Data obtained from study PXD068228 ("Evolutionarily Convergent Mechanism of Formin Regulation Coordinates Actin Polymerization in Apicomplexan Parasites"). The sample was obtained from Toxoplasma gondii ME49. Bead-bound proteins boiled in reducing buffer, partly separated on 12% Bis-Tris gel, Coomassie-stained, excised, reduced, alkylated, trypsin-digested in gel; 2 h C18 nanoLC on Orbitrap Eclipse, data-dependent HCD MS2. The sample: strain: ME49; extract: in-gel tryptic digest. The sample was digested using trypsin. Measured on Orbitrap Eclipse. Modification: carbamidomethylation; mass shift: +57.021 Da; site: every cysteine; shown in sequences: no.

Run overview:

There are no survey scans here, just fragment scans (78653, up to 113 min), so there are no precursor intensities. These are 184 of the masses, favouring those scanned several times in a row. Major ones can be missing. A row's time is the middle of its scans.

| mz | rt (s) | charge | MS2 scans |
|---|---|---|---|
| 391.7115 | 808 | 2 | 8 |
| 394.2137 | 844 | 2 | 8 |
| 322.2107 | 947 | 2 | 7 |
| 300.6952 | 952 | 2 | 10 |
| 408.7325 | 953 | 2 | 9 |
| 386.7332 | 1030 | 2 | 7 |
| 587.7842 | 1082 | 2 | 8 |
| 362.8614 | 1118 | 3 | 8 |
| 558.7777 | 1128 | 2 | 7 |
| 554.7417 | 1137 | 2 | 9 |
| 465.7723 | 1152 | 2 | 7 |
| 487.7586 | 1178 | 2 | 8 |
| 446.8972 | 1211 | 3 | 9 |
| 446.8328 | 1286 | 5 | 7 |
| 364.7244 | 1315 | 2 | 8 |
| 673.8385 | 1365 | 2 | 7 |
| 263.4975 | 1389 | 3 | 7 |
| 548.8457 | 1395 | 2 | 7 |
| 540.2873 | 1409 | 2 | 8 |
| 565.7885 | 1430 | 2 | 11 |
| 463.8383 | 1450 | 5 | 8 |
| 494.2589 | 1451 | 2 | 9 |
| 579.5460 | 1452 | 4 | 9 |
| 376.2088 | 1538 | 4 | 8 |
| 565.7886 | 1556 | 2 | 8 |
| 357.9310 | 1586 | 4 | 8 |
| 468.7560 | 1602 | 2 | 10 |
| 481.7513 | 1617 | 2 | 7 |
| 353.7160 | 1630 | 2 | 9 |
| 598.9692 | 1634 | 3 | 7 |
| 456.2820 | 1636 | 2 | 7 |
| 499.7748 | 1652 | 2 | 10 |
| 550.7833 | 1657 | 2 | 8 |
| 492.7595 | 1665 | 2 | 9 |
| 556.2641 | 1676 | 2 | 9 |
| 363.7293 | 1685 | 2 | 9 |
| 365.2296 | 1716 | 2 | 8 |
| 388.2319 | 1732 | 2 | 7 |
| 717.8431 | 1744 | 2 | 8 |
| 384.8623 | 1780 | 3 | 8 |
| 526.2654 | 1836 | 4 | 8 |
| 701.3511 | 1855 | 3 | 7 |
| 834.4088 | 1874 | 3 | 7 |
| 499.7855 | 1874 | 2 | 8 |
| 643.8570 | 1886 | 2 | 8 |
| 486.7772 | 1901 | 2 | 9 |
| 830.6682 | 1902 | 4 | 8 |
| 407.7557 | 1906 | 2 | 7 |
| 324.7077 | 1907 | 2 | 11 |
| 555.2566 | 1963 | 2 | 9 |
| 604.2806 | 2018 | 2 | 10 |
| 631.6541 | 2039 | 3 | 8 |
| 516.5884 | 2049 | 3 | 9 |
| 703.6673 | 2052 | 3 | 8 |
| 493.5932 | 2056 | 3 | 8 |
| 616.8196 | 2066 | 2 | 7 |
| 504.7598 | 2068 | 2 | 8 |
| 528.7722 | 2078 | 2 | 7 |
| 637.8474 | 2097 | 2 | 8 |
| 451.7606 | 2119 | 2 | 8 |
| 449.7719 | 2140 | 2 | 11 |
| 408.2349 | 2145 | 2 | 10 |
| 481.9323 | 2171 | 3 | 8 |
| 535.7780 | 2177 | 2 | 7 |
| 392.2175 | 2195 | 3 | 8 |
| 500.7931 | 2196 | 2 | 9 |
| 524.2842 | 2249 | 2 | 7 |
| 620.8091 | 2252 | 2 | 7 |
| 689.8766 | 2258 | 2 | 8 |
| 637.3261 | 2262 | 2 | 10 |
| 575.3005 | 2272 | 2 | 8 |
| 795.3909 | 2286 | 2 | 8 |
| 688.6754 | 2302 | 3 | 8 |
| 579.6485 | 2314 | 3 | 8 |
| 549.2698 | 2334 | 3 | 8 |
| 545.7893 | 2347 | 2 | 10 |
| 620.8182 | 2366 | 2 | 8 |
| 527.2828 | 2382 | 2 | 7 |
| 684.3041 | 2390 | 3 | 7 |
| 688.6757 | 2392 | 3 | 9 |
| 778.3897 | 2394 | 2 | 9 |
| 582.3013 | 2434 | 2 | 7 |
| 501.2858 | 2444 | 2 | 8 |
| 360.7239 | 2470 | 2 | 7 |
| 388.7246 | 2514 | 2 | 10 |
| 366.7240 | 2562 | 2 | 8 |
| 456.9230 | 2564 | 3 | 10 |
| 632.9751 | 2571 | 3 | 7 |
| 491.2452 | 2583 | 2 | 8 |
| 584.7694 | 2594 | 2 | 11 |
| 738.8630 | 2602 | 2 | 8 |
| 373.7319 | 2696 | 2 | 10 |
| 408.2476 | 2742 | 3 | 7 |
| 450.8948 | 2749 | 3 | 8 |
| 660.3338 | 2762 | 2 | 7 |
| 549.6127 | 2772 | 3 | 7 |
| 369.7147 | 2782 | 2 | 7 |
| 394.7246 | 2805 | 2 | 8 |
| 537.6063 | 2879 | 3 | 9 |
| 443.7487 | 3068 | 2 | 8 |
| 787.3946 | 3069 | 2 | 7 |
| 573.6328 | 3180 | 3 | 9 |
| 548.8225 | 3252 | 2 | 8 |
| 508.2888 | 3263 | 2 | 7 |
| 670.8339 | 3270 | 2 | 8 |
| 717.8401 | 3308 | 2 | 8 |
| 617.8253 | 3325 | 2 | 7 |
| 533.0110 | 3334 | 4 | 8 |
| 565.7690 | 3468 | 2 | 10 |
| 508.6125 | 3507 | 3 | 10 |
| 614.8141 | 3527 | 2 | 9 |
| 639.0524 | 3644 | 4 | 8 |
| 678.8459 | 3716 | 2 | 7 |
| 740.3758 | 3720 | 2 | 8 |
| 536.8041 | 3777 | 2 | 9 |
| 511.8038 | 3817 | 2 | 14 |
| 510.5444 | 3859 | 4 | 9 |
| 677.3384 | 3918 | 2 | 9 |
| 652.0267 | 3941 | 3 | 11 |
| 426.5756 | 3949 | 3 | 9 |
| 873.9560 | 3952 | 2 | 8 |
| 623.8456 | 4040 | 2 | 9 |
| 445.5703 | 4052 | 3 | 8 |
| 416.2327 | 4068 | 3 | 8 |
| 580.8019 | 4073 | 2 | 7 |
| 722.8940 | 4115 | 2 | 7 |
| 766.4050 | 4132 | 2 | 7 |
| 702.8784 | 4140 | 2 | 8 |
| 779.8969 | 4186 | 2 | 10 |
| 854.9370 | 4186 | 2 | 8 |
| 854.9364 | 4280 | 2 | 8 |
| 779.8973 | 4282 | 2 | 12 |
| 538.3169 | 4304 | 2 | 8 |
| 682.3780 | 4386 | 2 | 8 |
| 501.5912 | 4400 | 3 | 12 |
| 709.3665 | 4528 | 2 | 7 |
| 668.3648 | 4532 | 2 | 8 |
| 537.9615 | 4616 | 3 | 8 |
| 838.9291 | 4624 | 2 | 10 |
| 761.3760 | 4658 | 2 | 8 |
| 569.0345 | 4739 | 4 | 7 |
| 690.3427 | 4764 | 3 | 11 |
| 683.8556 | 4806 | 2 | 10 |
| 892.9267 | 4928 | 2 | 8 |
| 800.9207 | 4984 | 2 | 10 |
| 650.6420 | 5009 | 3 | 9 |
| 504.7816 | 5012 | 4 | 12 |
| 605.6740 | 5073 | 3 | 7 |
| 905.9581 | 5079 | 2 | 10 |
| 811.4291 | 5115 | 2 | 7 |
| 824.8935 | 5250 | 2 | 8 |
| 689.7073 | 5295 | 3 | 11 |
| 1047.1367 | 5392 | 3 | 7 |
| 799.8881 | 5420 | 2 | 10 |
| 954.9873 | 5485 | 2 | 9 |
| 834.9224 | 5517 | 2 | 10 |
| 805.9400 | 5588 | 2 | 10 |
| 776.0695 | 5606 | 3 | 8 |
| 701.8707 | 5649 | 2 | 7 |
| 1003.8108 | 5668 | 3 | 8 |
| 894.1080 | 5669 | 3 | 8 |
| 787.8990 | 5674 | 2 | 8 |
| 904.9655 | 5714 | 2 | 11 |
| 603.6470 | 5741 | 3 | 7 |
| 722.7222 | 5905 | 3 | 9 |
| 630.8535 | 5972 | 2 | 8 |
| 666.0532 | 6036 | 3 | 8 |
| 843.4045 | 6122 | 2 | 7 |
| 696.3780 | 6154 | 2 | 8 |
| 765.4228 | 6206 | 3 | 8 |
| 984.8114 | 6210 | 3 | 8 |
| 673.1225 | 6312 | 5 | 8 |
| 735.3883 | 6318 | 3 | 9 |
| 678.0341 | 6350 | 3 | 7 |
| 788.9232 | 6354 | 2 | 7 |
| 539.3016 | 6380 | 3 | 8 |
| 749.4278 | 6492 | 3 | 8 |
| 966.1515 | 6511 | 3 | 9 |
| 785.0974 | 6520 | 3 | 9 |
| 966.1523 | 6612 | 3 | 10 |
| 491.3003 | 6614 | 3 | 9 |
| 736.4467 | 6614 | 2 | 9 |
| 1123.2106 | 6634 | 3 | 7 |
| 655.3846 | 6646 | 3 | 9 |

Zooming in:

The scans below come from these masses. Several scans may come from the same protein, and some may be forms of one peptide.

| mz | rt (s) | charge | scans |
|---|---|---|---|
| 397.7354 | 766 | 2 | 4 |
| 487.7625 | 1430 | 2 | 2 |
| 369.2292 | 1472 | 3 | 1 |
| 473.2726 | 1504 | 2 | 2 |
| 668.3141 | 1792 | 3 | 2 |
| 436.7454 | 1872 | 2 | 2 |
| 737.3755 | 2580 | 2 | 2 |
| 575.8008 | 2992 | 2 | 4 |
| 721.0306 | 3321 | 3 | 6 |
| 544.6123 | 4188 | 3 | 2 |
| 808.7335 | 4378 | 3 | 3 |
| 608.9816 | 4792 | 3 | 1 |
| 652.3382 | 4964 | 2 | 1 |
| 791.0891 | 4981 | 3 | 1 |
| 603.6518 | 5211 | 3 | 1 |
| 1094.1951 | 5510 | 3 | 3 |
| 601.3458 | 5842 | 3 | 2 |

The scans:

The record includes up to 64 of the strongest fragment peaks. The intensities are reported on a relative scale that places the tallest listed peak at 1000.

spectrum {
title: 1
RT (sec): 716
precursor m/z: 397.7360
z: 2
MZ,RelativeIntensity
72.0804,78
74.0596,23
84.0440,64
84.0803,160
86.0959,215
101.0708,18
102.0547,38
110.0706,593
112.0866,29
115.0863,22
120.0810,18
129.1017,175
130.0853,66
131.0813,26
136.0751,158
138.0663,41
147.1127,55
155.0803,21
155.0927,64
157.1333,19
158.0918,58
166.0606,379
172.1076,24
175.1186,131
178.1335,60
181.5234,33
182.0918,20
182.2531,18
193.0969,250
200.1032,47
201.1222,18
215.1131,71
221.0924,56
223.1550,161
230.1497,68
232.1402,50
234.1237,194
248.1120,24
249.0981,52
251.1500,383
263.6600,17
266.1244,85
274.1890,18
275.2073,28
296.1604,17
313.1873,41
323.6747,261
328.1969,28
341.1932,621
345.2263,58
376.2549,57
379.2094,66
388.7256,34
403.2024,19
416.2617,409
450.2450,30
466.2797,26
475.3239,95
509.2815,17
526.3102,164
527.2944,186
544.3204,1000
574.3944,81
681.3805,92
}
Call: IHQAIGR [high]
From: FACT complex subunit (FACT140, A0A125YHC4)
What each peak is:
  175.12 y1
  232.14 y2
  345.23 y3
  416.26 y4
  544.32 y5
  681.38 y6
  341.19 y6 2+
  251.15 b2
  379.21 b3
  450.25 b4
  158.09 y1-NH3
  215.11 y2-NH3
  328.20 y3-NH3
  527.29 y5-NH3
  223.16 a2
  388.73 precursor-H2O 2+
  172.11 internal QA-CO
  200.10 internal QA
  266.12 internal HQ
  313.19 internal QAI
  84.04 Q-NH3 immonium
  86.10 L/I immonium
  101.07 Q immonium
  110.07 H immonium
  112.09 R-NH3 immonium

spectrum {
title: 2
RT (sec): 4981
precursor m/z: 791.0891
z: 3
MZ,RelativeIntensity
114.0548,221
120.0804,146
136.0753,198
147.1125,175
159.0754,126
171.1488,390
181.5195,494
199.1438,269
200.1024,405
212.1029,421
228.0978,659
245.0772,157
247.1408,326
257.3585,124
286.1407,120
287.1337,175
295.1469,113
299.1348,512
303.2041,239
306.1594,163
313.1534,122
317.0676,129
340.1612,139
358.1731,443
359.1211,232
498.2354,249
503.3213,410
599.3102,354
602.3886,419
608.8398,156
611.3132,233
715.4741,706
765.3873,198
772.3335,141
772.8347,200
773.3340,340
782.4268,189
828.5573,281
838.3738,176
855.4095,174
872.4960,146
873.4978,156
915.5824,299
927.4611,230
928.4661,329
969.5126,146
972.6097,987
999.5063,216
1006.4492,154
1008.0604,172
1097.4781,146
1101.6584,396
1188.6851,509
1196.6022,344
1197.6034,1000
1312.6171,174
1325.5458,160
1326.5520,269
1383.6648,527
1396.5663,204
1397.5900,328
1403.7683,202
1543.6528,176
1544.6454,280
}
Call: ASAQPTNANLSQSEGSIIVSLGVK [high]
From: FACT complex subunit (FACT140, A0A125YHC4)
What each peak is:
  147.11 y1
  303.20 y3
  503.32 y5
  602.39 y6
  715.47 y7
  828.56 y8
  915.58 y9
  972.61 y10
  1101.66 y11
  1188.69 y12
  1403.77 y14
  159.08 b2
  358.17 b4
  855.41 b9
  212.10 b3-H2O
  340.16 b4-H2O
  838.37 b9-NH3
  287.13 internal SAQ
  313.15 internal PTN
  498.24 internal PTNAN
  611.31 internal PTNANL

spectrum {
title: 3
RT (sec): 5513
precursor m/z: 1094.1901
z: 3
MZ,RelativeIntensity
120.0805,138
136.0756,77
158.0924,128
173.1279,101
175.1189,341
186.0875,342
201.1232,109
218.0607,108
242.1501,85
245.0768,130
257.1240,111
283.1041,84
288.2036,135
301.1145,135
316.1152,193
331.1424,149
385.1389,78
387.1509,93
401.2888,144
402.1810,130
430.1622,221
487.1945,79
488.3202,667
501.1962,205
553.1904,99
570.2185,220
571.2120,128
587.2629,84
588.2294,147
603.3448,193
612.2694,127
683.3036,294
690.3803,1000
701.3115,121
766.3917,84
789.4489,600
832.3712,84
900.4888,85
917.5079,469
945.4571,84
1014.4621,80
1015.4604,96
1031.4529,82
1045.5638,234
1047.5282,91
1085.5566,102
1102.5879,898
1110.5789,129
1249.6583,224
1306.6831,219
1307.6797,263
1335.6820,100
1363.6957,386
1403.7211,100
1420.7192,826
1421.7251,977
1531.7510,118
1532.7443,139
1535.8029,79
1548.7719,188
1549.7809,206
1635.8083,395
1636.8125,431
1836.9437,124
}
Call: NADEASIGCLQQSASLSQGGGFGQQVSDSLLR [high]
From: FACT complex subunit (FACT140, A0A125YHC4)
What each peak is:
  175.12 y1
  288.20 y2
  401.29 y3
  488.32 y4
  603.34 y5
  690.38 y6
  789.45 y7
  917.51 y8
  1045.56 y9
  1102.59 y10
  1249.66 y11
  1306.68 y12
  1363.70 y13
  1420.72 y14
  1548.77 y15
  1635.81 y16
  186.09 b2
  301.11 b3
  430.16 b4
  501.20 b5
  588.23 b6
  701.31 b7
  1031.45 b10
  900.49 y8-NH3
  1085.56 y10-NH3
  1531.75 y15-NH3
  283.10 b3-H2O
  570.22 b6-H2O
  683.30 b7-H2O
  158.09 a2
  173.13 internal SI-CO
  201.12 internal SI
  218.06 internal GC
  242.15 internal LQ
  245.08 internal DE
  257.12 internal QQ
  316.12 internal ADE
  331.14 internal IGC
  387.15 internal ADEA
  402.18 internal CLQ
  120.08 F immonium
  1307.68 y12 isotope
  1421.73 y14 isotope
  1532.74 y15-NH3 isotope
  1549.78 y15 isotope
  1636.81 y16 isotope

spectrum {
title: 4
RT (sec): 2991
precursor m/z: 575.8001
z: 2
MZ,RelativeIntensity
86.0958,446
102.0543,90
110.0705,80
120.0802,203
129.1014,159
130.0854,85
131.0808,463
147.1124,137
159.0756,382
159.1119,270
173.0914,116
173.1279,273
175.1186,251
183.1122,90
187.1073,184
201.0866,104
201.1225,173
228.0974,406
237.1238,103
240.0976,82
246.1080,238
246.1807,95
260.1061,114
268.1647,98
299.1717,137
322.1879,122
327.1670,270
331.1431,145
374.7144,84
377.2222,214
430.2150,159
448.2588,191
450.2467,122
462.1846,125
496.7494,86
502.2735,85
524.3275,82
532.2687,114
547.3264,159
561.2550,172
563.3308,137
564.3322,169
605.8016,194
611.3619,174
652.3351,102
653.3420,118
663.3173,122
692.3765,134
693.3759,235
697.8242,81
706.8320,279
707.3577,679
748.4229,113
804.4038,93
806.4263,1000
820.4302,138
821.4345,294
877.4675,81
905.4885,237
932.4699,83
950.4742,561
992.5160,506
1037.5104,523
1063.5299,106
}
Call: SASVVCVAMVK [high]
From: FACT complex subunit (FACT140, A0A125YHC4)
What each peak is:
  147.11 y1
  246.18 y2
  377.22 y3
  448.26 y4
  547.33 y5
  707.36 y6
  806.43 y7
  905.49 y8
  992.52 y9
  159.08 b2
  246.11 b3
  129.10 y1-H2O
  130.09 y1-NH3
  228.10 b3-H2O
  327.17 b4-H2O
  131.08 a2
  331.14 internal CVA
  462.18 internal CVAM

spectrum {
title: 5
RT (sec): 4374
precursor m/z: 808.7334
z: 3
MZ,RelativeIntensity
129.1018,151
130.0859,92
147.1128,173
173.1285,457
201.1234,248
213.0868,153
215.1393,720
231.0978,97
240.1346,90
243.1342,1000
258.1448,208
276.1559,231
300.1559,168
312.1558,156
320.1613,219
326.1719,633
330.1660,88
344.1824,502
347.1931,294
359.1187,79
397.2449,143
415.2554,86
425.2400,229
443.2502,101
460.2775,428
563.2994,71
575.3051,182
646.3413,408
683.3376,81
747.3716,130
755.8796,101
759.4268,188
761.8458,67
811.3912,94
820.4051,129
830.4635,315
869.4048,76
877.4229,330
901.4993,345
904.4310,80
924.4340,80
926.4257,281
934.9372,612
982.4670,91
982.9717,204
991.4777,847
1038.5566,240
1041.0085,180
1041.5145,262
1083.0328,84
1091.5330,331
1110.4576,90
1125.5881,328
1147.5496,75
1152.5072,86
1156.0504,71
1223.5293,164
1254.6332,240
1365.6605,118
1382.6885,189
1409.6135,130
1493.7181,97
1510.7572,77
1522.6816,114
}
Call: IETVLDNEQQESHAAIADLAEK [high]
From: FACT complex subunit (FACT140, A0A125YHC4)
What each peak is:
  147.11 y1
  276.16 y2
  347.19 y3
  460.28 y4
  575.31 y5
  646.34 y6
  759.43 y7
  830.46 y8
  901.50 y9
  1038.56 y10
  1125.59 y11
  563.30 y11 2+
  1254.63 y12
  1382.69 y13
  1510.76 y14
  755.88 y14 2+
  820.41 y15 2+
  877.42 y16 2+
  934.94 y17 2+
  991.48 y18 2+
  1041.01 y19 2+
  1091.53 y20 2+
  1156.05 y21 2+
  243.13 b2
  344.18 b3
  443.25 b4
  982.97 b18 2+
  129.10 y1-H2O
  130.09 y1-NH3
  258.14 y2-H2O
  330.17 y3-NH3
  1365.66 y13-NH3
  683.34 y13-NH3 2+
  1493.72 y14-NH3
  747.37 y14-NH3 2+
  811.39 y15-H2O 2+
  926.43 y17-NH3 2+
  982.47 y18-H2O 2+
  1083.03 y20-NH3 2+
  1147.55 y21-NH3 2+
  326.17 b3-H2O
  425.24 b4-H2O
  215.14 a2
  415.26 a4
  173.13 internal TV-CO
  201.12 internal TV
  213.09 internal ET-H2O
  231.10 internal ET
  300.16 internal IAD
  359.12 internal DNE
  1041.51 y19 2+ isotope

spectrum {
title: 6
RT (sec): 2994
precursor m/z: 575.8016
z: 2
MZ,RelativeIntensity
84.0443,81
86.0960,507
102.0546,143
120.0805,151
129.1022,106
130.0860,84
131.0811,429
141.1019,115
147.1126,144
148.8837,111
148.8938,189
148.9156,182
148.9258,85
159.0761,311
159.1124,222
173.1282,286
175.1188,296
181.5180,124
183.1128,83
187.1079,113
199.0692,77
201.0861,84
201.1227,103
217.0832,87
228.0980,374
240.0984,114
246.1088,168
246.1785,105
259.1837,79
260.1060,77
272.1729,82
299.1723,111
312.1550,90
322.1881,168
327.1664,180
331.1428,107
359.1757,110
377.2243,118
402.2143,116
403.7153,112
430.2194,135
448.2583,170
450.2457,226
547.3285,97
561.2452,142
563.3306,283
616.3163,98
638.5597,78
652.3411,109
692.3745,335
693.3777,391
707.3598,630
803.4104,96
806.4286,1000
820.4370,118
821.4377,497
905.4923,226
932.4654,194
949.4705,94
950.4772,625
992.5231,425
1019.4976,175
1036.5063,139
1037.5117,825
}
Same precursor as scan 4 and at about the same time. The peaks in common include scan 4's y2, y3, y4, y5, y6, y7, y8 and y9.
Call: SASVVCVAMVK [high]
From: FACT complex subunit (FACT140, A0A125YHC4)
What each peak is:
  147.11 y1
  246.18 y2
  377.22 y3
  448.26 y4
  547.33 y5
  707.36 y6
  806.43 y7
  403.72 y7 2+
  905.49 y8
  992.52 y9
  159.08 b2
  246.11 b3
  129.10 y1-H2O
  130.09 y1-NH3
  228.10 b3-H2O
  327.17 b4-H2O
  131.08 a2
  331.14 internal CVA
  359.18 internal VVC

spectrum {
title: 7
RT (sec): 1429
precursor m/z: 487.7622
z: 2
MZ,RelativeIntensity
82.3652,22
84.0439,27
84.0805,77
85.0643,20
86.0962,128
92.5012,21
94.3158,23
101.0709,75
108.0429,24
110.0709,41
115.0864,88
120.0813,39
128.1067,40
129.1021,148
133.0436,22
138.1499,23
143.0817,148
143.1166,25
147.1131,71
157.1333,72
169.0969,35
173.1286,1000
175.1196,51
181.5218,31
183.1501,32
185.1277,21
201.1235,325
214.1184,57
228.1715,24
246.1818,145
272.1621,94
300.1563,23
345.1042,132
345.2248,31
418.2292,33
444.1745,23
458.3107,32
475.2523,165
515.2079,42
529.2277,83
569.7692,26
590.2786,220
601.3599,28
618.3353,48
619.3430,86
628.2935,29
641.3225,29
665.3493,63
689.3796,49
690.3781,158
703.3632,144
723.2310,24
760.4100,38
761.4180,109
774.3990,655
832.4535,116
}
Call: TVAIDGGDVK [high]
From: FACT complex subunit (FACT140, A0A125YHC4)
What each peak is:
  147.11 y1
  246.18 y2
  418.23 y4
  475.25 y5
  590.28 y6
  703.36 y7
  774.40 y8
  201.12 b2
  272.16 b3
  129.10 y1-H2O
  228.17 y2-H2O
  173.13 a2
  157.13 internal AI-CO
  185.13 internal AI
  300.16 internal AID
  345.10 internal DGGD
  84.08 K-NH3 immonium
  86.10 L/I immonium

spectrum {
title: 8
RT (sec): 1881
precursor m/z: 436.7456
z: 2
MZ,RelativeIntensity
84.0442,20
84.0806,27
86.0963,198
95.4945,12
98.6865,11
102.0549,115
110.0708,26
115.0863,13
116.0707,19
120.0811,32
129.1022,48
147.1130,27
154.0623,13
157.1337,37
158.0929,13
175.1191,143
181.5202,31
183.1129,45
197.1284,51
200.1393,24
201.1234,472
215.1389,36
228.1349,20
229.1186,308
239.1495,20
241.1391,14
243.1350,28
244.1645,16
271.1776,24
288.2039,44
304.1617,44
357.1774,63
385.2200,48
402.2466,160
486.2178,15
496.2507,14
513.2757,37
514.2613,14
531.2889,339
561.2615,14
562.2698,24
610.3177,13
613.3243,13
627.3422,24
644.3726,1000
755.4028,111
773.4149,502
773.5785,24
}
Call: VEIENIR [high]
From: FACT complex subunit (FACT140, A0A125YHC4)
What each peak is:
  175.12 y1
  288.20 y2
  402.25 y3
  531.29 y4
  644.37 y5
  773.41 y6
  229.12 b2
  158.09 y1-NH3
  271.18 y2-NH3
  385.22 y3-NH3
  513.28 y4-H2O
  514.26 y4-NH3
  627.34 y5-NH3
  755.40 y6-H2O
  201.12 a2
  200.14 internal NI-CO
  215.14 internal EI-CO
  228.13 internal NI
  243.14 internal EI
  357.18 internal IEN
  486.22 internal EIEN
  84.04 E-H2O immonium
  86.10 L/I immonium
  102.05 E immonium

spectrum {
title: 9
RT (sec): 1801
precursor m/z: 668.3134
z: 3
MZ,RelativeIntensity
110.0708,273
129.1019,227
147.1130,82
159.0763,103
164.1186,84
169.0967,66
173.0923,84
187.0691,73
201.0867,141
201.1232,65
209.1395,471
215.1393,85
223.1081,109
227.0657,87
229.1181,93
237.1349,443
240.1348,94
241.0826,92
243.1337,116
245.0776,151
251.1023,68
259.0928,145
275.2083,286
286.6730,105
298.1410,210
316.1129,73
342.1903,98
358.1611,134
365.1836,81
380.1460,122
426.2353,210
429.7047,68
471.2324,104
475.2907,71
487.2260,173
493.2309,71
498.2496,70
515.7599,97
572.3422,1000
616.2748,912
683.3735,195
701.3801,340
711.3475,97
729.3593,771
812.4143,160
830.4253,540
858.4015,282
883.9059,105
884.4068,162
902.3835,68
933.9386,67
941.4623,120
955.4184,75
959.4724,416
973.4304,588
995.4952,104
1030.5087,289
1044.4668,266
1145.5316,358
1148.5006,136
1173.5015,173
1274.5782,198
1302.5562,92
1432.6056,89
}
Call: HVSYELEDAEEEPAEKK [high]
From: FACT complex subunit (FACT140, A0A125YHC4)
What each peak is:
  147.11 y1
  275.21 y2
  475.29 y4
  572.34 y5
  286.67 y5 2+
  701.38 y6
  830.43 y7
  959.47 y8
  1030.51 y9
  515.76 y9 2+
  1145.53 y10
  1274.58 y11
  883.91 y15 2+
  237.13 b2
  616.27 b5
  729.36 b6
  365.18 b6 2+
  858.40 b7
  429.70 b7 2+
  973.43 b8
  1044.47 b9
  1173.50 b10
  1302.56 b11
  129.10 y1-H2O
  683.37 y6-H2O
  342.19 y6-H2O 2+
  812.41 y7-H2O
  941.46 y8-H2O
  471.23 y8-H2O 2+
  711.35 b6-H2O
  955.42 b8-H2O
  209.14 a2
  169.10 internal PA
  173.09 internal AE-CO
  201.09 internal AE
  215.14 internal EL-CO
  223.11 internal SY-CO
  227.07 internal ED-H2O
  241.08 internal EE-H2O
  243.13 internal EL
  245.08 internal ED
  251.10 internal SY
  259.09 internal EE
  298.14 internal EPA
  316.11 internal EDA
  358.16 internal LED
  380.15 internal SYE
  426.24 internal PAEK
  493.23 internal SYEL
  110.07 H immonium
  884.41 y15 2+ isotope

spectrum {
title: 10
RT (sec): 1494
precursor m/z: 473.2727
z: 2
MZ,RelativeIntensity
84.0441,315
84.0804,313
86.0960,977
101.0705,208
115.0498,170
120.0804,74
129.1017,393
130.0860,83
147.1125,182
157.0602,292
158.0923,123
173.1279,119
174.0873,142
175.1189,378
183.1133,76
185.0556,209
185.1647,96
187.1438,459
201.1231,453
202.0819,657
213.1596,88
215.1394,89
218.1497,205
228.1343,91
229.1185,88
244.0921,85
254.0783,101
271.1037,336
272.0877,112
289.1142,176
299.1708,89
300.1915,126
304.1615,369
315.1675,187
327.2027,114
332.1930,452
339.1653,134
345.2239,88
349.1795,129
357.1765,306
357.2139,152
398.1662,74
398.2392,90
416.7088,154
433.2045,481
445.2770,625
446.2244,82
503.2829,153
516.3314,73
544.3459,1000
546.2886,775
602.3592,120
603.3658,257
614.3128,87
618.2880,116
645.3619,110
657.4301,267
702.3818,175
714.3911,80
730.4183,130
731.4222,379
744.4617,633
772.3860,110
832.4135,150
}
Call: SNSLVLNAK [high]
From: FACT complex subunit (FACT140, A0A125YHC4)
What each peak is:
  147.11 y1
  218.15 y2
  332.19 y3
  445.28 y4
  544.35 y5
  657.43 y6
  744.46 y7
  202.08 b2
  289.11 b3
  129.10 y1-H2O
  130.09 y1-NH3
  201.12 y2-NH3
  315.17 y3-NH3
  185.06 b2-NH3
  271.10 b3-H2O
  272.09 b3-NH3
  174.09 a2
  185.16 internal LV-CO
  213.16 internal LV
  228.13 internal LN
  299.17 internal LNA
  300.19 internal SLV
  327.20 internal VLN
  398.24 internal VLNA
  84.08 K-NH3 immonium
  86.10 L/I immonium
Probable co-eluting peptide: KLDEQTGVIEER (3+, m/z 472.92): y1 175.12, y2 304.16, b3 357.21, y3 433.20, y4 546.29, b5 614.31, y6 702.38, b7 772.39

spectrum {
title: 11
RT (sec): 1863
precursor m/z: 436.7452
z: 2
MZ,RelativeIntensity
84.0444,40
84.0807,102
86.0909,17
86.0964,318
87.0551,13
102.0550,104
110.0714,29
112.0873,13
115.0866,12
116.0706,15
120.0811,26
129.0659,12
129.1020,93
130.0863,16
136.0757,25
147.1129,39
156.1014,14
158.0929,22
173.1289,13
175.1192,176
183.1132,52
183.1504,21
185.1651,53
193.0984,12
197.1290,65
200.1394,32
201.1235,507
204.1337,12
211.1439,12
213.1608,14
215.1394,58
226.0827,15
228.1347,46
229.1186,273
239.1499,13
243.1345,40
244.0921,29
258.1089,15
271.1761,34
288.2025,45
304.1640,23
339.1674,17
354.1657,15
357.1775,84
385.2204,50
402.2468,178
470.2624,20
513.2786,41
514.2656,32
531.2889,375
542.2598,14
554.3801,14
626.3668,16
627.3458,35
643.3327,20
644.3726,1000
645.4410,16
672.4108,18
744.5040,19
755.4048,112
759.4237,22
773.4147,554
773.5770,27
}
The same precursor as scan 8 and at about the same time. Recurring here: scan 8's b2, y1, y2, y3, y4, y5 and y6.
Call: VEIENIR [high]
From: FACT complex subunit (FACT140, A0A125YHC4)
What each peak is:
  175.12 y1
  288.20 y2
  402.25 y3
  531.29 y4
  644.37 y5
  773.41 y6
  229.12 b2
  158.09 y1-NH3
  271.18 y2-NH3
  385.22 y3-NH3
  513.28 y4-H2O
  514.27 y4-NH3
  626.37 y5-H2O
  627.35 y5-NH3
  755.40 y6-H2O
  201.12 a2
  200.14 internal NI-CO
  215.14 internal EI-CO
  226.08 internal EN-H2O
  228.13 internal NI
  243.13 internal EI
  244.09 internal EN
  339.17 internal IEN-H2O
  357.18 internal IEN
  470.26 internal IENI
  84.04 E-H2O immonium
  86.10 L/I immonium
  87.06 N immonium
  102.06 E immonium
  112.09 R-NH3 immonium

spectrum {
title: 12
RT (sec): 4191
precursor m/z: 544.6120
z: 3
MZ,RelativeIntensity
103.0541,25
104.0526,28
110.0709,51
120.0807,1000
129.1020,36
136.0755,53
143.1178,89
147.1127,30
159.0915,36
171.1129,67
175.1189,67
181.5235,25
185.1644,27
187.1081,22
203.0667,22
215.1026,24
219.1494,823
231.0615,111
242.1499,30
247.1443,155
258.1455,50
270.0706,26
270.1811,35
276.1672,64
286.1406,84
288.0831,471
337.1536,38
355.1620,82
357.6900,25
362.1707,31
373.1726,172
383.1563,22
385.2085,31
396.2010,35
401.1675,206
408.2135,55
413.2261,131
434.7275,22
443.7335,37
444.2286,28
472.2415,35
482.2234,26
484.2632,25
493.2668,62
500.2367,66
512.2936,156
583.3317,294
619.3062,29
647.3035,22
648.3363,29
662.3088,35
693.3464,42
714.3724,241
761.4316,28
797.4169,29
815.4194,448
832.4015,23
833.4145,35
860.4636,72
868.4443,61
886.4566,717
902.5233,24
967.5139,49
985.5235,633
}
Call: FVDDGIVATMAVHTR [high]
From: FACT complex subunit (FACT140, A0A125YHC4)
What each peak is:
  175.12 y1
  276.17 y2
  413.23 y3
  512.29 y4
  583.33 y5
  714.37 y6
  357.69 y6 2+
  815.42 y7
  408.21 y7 2+
  886.46 y8
  443.73 y8 2+
  985.52 y9
  493.27 y9 2+
  693.35 y13 2+
  247.14 b2
  362.17 b3
  647.30 b6
  396.20 y3-NH3
  797.42 y7-H2O
  868.44 y8-H2O
  434.73 y8-H2O 2+
  967.51 y9-H2O
  484.26 y9-H2O 2+
  219.15 a2
  619.31 a6
  143.12 internal GI-CO
  171.11 internal GI
  187.11 internal VD-CO
  203.07 internal DD-CO
  215.10 internal VD
  231.06 internal DD
  270.18 internal GIV
  286.14 internal DGI
  288.08 internal DDG
  385.21 internal DGIV
  401.17 internal DDGI
  104.05 M immonium
  110.07 H immonium
  120.08 F immonium

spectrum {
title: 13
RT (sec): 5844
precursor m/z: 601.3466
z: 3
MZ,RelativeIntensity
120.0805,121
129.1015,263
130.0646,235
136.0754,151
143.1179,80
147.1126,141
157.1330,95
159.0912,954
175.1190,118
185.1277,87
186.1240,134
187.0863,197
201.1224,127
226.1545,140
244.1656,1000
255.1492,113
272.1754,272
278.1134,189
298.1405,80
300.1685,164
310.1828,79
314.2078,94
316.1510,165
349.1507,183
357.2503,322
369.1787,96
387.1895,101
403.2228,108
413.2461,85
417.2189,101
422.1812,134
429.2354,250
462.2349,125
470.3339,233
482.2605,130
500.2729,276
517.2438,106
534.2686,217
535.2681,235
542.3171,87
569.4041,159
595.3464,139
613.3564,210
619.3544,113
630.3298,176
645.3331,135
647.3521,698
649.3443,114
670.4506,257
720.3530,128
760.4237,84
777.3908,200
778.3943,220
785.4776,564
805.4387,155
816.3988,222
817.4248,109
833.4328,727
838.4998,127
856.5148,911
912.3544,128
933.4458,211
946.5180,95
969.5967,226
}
Call: GKNYAIWLADTVLLPK [high]
From: FACT complex subunit (FACT140, A0A125YHC4)
What each peak is:
  147.11 y1
  244.17 y2
  357.25 y3
  470.33 y4
  569.40 y5
  670.45 y6
  785.48 y7
  856.51 y8
  969.60 y9
  186.12 b2
  300.17 b3
  534.27 b5
  647.35 b6
  833.43 b7
  417.22 b7 2+
  946.52 b8
  129.10 y1-H2O
  226.15 y2-H2O
  838.50 y8-H2O
  517.24 b5-NH3
  630.33 b6-NH3
  816.40 b7-NH3
  500.27 b9-H2O 2+
  272.18 a3
  619.35 a6
  805.44 a7
  595.35 precursor-H2O 3+
  157.13 internal AI-CO
  185.13 internal AI
  201.12 internal TV
  278.11 internal NY
  298.14 internal DTV-H2O
  314.21 internal TVL
  316.15 internal DTV
  349.15 internal NYA
  387.19 internal ADTV
  429.24 internal DTVL
  462.23 internal NYAI
  136.08 Y immonium
  159.09 W immonium

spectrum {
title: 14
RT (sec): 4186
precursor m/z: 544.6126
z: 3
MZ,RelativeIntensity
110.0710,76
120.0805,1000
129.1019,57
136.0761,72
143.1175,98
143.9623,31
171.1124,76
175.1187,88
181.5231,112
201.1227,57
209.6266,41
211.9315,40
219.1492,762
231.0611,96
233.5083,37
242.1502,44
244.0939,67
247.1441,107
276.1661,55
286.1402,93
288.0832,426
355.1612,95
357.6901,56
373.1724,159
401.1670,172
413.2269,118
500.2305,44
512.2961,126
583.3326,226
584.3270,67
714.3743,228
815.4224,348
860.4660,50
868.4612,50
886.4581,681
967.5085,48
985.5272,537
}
The same precursor as scan 12 and at about the same time. The peaks in common include scan 12's y3, y4, y5, y6, y6 2+, y7, y8 and y9.
Call: FVDDGIVATMAVHTR [high]
From: FACT complex subunit (FACT140, A0A125YHC4)
What each peak is:
  175.12 y1
  276.17 y2
  413.23 y3
  512.30 y4
  583.33 y5
  714.37 y6
  357.69 y6 2+
  815.42 y7
  886.46 y8
  985.53 y9
  247.14 b2
  967.51 y9-H2O
  219.15 a2
  143.12 internal GI-CO
  171.11 internal GI
  231.06 internal DD
  286.14 internal DGI
  288.08 internal DDG
  401.17 internal DDGI
  110.07 H immonium
  120.08 F immonium

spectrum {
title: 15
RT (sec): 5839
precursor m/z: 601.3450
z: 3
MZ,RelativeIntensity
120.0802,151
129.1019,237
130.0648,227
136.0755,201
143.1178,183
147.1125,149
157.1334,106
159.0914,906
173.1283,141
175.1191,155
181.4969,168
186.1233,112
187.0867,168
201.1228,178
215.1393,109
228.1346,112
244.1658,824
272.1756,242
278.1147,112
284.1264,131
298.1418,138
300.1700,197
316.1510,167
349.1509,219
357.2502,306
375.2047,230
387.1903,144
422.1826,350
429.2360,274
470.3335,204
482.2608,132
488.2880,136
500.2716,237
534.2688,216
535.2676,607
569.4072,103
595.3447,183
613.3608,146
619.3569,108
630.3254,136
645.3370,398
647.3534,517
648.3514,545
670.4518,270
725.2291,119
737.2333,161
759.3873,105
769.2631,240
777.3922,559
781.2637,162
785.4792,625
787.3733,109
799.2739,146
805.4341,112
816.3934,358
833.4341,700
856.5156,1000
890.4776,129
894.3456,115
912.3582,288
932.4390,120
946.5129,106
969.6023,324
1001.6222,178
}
Same precursor as scan 13 and at about the same time. Shared peaks include that scan's y2, y3, y4, y5, y6, y7, y8 and y9.
Call: GKNYAIWLADTVLLPK [high]
From: FACT complex subunit (FACT140, A0A125YHC4)
What each peak is:
  147.11 y1
  244.17 y2
  357.25 y3
  470.33 y4
  569.41 y5
  670.45 y6
  785.48 y7
  856.52 y8
  969.60 y9
  186.12 b2
  300.17 b3
  534.27 b5
  647.35 b6
  833.43 b7
  946.51 b8
  129.10 y1-H2O
  630.33 b6-NH3
  500.27 b9-H2O 2+
  272.18 a3
  619.36 a6
  805.43 a7
  595.34 precursor-H2O 3+
  173.13 internal TV-CO
  201.12 internal TV
  278.11 internal NY
  298.14 internal DTV-H2O
  316.15 internal DTV
  349.15 internal NYA
  387.19 internal ADTV
  429.24 internal DTVL
  136.08 Y immonium
  159.09 W immonium

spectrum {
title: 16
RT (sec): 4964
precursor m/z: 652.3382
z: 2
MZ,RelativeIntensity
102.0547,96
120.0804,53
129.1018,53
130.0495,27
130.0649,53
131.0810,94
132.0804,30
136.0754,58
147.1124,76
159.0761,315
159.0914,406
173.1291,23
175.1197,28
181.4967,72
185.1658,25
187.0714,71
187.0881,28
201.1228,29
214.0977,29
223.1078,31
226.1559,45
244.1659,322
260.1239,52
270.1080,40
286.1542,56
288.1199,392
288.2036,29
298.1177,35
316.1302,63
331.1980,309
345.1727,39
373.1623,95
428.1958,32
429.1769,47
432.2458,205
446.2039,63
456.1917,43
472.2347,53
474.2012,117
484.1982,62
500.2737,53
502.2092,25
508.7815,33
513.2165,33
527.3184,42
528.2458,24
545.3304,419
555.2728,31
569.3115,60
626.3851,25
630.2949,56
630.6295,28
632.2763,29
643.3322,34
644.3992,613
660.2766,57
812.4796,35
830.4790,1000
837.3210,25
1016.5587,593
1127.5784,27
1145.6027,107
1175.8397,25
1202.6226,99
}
Call: TGEWWVLTSPK [high]
From: FACT complex subunit (FACT140, A0A125YHC4)
What each peak is:
  147.11 y1
  244.17 y2
  331.20 y3
  432.25 y4
  545.33 y5
  644.40 y6
  830.48 y7
  1016.56 y8
  508.78 y8 2+
  1145.60 y9
  1202.62 y10
  159.08 b2
  288.12 b3
  474.20 b4
  660.28 b5
  129.10 y1-H2O
  226.16 y2-H2O
  527.32 y5-H2O
  626.39 y6-H2O
  500.27 y8-NH3 2+
  270.11 b3-H2O
  456.19 b4-H2O
  131.08 a2
  260.12 a3
  446.20 a4
  643.33 precursor-H2O 2+
  187.07 internal GE
  286.15 internal WV
  298.12 internal EW-H2O
  316.13 internal EW
  472.23 internal WWV
  484.20 internal EWW-H2O
  502.21 internal EWW
  102.05 E immonium
  159.09 W immonium

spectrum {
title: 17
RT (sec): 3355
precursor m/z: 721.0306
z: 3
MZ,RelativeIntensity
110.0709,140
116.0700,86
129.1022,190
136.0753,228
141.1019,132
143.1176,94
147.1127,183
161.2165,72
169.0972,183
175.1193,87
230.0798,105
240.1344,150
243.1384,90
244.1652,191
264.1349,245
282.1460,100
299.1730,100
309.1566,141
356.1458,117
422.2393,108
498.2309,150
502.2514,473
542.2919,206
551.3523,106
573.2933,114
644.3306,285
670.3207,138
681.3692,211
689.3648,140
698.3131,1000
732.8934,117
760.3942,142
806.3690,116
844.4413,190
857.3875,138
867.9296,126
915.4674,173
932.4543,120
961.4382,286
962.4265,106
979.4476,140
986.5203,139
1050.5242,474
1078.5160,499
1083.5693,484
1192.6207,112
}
Call: REPDAEPPSVPAASLAAPEEK [high]
From: FACT complex subunit (FACT140, A0A125YHC4)
What each peak is:
  147.11 y1
  502.25 y4
  573.29 y5
  644.33 y6
  844.44 y8
  986.52 y10
  1083.57 y11
  542.29 y11 2+
  498.23 b4
  698.31 b6
  979.45 b9
  1078.52 b10
  129.10 y1-H2O
  961.44 b9-H2O
  962.43 b9-NH3
  670.32 a6
  1050.52 a10
  141.10 internal PA-CO
  169.10 internal PA
  240.13 internal PAA
  264.13 internal PPS-H2O
  282.15 internal PPS
  356.15 internal PEE

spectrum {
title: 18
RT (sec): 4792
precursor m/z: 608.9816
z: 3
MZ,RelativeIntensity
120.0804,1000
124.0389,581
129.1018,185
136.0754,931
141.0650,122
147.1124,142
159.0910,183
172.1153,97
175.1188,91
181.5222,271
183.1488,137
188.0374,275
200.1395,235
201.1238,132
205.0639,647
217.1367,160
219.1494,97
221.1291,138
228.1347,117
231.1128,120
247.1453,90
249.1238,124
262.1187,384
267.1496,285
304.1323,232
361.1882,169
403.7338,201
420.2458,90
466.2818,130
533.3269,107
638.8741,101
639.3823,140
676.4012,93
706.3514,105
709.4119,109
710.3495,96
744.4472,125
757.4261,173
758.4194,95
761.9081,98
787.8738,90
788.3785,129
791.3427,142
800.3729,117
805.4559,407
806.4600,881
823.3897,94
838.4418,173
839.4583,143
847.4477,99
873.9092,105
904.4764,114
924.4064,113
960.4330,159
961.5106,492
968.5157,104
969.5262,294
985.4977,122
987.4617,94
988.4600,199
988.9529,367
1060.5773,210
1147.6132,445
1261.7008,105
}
Call: GM[Oxidation]VFNISVGFSHLTTAK [high]
From: FACT complex subunit (FACT140, A0A125YHC4)
What each peak is:
  147.11 y1
  420.25 y4
  533.33 y5
  757.43 y7
  904.48 y8
  961.51 y9
  1060.58 y10
  1147.61 y11
  205.06 b2
  304.13 b3
  129.10 y1-H2O
  200.14 y2-H2O
  201.12 y2-NH3
  141.07 b2-CH4SO
  361.19 internal VFN
  120.08 F immonium

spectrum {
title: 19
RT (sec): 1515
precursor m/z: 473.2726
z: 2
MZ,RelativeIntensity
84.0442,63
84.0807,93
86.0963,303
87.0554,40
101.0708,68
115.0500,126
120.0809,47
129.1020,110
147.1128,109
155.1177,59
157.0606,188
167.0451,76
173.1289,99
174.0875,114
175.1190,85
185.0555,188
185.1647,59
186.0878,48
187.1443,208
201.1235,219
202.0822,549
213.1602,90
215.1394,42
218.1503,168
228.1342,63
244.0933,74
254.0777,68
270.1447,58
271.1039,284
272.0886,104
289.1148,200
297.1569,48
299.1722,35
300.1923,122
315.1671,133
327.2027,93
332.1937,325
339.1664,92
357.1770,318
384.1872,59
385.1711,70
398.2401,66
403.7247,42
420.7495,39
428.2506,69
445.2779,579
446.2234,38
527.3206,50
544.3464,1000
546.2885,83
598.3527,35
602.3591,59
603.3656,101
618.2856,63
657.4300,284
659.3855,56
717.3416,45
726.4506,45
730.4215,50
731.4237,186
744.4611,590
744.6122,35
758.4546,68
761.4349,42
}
The same precursor as scan 10 and at about the same time. Shared peaks include scan 10's b3, y1, y2, y3, y4, y5, y6 and y7.
Call: SNSLVLNAK [high]
From: FACT complex subunit (FACT140, A0A125YHC4)
What each peak is:
  147.11 y1
  218.15 y2
  332.19 y3
  445.28 y4
  544.35 y5
  657.43 y6
  744.46 y7
  202.08 b2
  289.11 b3
  129.10 y1-H2O
  201.12 y2-NH3
  315.17 y3-NH3
  428.25 y4-NH3
  527.32 y5-NH3
  726.45 y7-H2O
  420.75 y8-H2O 2+
  185.06 b2-NH3
  271.10 b3-H2O
  272.09 b3-NH3
  384.19 b4-H2O
  385.17 b4-NH3
  174.09 a2
  185.16 internal LV-CO
  186.09 internal NA
  213.16 internal LV
  228.13 internal LN
  299.17 internal LNA
  300.19 internal SLV
  327.20 internal VLN
  398.24 internal VLNA
  84.08 K-NH3 immonium
  86.10 L/I immonium
  87.06 N immonium

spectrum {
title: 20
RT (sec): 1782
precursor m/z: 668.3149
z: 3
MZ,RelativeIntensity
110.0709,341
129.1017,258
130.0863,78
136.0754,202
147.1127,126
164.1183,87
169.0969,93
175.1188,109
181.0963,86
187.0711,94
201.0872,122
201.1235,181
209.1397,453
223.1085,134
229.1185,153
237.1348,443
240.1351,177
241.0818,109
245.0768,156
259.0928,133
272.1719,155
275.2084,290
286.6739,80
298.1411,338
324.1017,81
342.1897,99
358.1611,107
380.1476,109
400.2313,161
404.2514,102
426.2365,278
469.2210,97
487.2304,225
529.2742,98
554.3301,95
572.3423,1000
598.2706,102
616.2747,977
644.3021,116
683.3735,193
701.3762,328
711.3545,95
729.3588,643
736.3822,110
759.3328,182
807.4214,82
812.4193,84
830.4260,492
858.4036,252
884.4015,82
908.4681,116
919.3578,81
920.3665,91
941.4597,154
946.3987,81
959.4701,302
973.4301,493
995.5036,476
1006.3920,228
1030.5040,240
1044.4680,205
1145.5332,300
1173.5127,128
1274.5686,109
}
The same precursor as scan 9 and at about the same time. The peaks in common include scan 9's y2, y5, y5 2+, y7, y8, y9, y10 and y11.
Call: HVSYELEDAEEEPAEKK [high]
From: FACT complex subunit (FACT140, A0A125YHC4)
What each peak is:
  147.11 y1
  275.21 y2
  404.25 y3
  572.34 y5
  286.67 y5 2+
  830.43 y7
  959.47 y8
  1030.50 y9
  1145.53 y10
  1274.57 y11
  237.13 b2
  487.23 b4
  616.27 b5
  729.36 b6
  858.40 b7
  973.43 b8
  1044.47 b9
  1173.51 b10
  129.10 y1-H2O
  130.09 y1-NH3
  554.33 y5-H2O
  683.37 y6-H2O
  342.19 y6-H2O 2+
  812.42 y7-H2O
  941.46 y8-H2O
  469.22 b4-H2O
  711.35 b6-H2O
  209.14 a2
  169.10 internal PA
  187.07 internal DA
  201.09 internal AE
  241.08 internal EE-H2O
  245.08 internal ED
  259.09 internal EE
  298.14 internal EPA
  358.16 internal LED
  380.15 internal SYE
  426.24 internal PAEK
  110.07 H immonium
  136.08 Y immonium

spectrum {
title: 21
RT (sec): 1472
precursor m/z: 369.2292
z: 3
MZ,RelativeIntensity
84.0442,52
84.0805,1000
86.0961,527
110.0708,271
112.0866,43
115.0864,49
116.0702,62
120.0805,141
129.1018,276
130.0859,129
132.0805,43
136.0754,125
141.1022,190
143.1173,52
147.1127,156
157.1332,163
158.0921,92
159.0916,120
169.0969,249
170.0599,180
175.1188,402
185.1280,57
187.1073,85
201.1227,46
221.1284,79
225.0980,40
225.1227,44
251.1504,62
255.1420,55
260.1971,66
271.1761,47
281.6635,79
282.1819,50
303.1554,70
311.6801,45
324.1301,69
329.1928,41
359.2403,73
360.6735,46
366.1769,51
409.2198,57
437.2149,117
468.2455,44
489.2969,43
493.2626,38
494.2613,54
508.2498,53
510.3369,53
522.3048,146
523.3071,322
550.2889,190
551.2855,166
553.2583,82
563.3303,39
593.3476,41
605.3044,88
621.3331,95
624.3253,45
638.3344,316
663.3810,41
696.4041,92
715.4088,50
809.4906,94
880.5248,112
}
Call: KPALADHLLK [high]
From: FACT complex subunit (FACT140, A0A125YHC4)
What each peak is:
  147.11 y1
  260.20 y2
  510.34 y4
  696.40 y6
  809.49 y7
  880.52 y8
  489.30 y9 2+
  129.10 y1-H2O
  130.09 y1-NH3
  84.08 K-NH3 immonium
  86.10 L/I immonium
  110.07 H immonium

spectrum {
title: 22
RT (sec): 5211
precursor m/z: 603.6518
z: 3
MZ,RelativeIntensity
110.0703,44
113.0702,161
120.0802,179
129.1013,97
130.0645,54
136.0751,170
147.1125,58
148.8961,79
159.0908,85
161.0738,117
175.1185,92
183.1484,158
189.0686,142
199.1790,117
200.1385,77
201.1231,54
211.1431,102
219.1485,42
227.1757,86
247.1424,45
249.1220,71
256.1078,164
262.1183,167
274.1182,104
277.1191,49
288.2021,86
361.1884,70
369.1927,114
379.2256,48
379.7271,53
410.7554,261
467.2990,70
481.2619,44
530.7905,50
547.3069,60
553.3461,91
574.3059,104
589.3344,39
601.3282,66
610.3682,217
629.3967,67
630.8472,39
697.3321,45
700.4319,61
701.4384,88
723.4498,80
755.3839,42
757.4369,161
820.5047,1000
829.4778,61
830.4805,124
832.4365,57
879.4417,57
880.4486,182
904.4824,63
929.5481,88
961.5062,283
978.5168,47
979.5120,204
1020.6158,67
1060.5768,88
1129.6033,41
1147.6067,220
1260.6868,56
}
Against scan 18, this peptide measures about 15.99 Da lighter. Shared peaks include that scan's y1, y8, y9, y10 and y11. Shifted by that mass: scan 18's b2 to 189.07.
Call: GMVFNISVGFSHLTTAK [fairly high]
From: FACT complex subunit (FACT140, A0A125YHC4)
What each peak is:
  147.11 y1
  904.48 y8
  961.51 y9
  481.26 y9 2+
  1060.58 y10
  530.79 y10 2+
  1147.61 y11
  574.31 y11 2+
  1260.69 y12
  630.85 y12 2+
  189.07 b2
  129.10 y1-H2O
  200.14 y2-H2O
  201.12 y2-NH3
  1129.60 y11-H2O
  161.07 a2
  361.19 internal VFN
  110.07 H immonium
  120.08 F immonium

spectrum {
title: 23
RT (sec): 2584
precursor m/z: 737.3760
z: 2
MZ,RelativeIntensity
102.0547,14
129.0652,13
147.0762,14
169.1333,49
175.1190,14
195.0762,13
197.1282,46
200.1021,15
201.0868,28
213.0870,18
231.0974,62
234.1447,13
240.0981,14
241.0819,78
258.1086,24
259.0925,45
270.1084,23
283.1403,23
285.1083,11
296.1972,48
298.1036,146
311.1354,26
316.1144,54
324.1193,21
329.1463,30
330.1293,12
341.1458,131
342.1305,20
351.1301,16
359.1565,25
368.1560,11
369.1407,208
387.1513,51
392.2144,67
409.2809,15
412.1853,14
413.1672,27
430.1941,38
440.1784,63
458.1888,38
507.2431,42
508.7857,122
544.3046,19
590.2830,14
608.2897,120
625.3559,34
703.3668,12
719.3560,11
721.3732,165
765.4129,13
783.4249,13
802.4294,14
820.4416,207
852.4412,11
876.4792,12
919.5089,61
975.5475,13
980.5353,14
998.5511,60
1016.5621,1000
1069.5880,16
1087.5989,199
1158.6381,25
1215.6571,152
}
Call: EEGAAPVVLTDGTSK [high]
From: FACT complex subunit (FACT140, A0A125YHC4)
What each peak is:
  234.14 y2
  392.21 y4
  507.24 y5
  608.29 y6
  721.37 y7
  820.44 y8
  919.51 y9
  1016.56 y10
  508.79 y10 2+
  1087.60 y11
  544.30 y11 2+
  1158.64 y12
  1215.66 y13
  259.09 b2
  316.11 b3
  387.15 b4
  458.19 b5
  590.28 y6-H2O
  703.37 y7-H2O
  802.43 y8-H2O
  998.55 y10-H2O
  1069.59 y11-H2O
  241.08 b2-H2O
  298.10 b3-H2O
  369.14 b4-H2O
  440.18 b5-H2O
  102.05 a1
  231.10 a2
  359.16 a4
  430.19 a5
  129.07 internal GA
  169.13 internal PV-CO
  197.13 internal PV
  200.10 internal GAA
  240.10 internal EGA-H2O
  258.11 internal EGA
  296.20 internal PVV
  329.15 internal EGAA
  409.28 internal PVVL
  625.36 internal PVVLTD

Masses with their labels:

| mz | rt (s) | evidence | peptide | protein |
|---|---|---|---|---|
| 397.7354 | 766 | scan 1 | IHQAIGR | FACT140 |
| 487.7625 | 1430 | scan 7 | TVAIDGGDVK | FACT140 |
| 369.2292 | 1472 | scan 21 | KPALADHLLK | FACT140 |
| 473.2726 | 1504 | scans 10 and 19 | SNSLVLNAK | FACT140 |
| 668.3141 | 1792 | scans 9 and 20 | HVSYELEDAEEEPAEKK | FACT140 |
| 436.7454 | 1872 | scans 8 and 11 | VEIENIR | FACT140 |
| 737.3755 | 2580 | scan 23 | EEGAAPVVLTDGTSK | FACT140 |
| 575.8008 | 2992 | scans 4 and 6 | SASVVCVAMVK | FACT140 |
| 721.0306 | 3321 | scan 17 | REPDAEPPSVPAASLAAPEEK | FACT140 |
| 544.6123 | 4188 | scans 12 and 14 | FVDDGIVATMAVHTR | FACT140 |
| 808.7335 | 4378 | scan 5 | IETVLDNEQQESHAAIADLAEK | FACT140 |
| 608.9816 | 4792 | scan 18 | GM[Oxidation]VFNISVGFSHLTTAK | FACT140 |
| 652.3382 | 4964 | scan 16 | TGEWWVLTSPK | FACT140 |
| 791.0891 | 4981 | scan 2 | ASAQPTNANLSQSEGSIIVSLGVK | FACT140 |
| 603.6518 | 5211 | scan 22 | GMVFNISVGFSHLTTAK | FACT140 |
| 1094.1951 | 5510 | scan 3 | NADEASIGCLQQSASLSQGGGFGQQVSDSLLR | FACT140 |
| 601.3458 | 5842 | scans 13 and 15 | GKNYAIWLADTVLLPK | FACT140 |

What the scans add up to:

- Scans 1, 2, 3, 4, 5, 6, 7, 8, 9, 10, 11, 12, 13, 14, 15, 16, 17, 18, 19, 20, 21, 22 and 23: 16 peptides of FACT complex subunit (FACT140, A0A125YHC4). These scans cover residues 19-39, 66-75, 139-149, 180-186, 194-225, 235-267, 274-295, 334-357, 416-425, 437-445, 454-501 and 505-521 of its 1198 residues.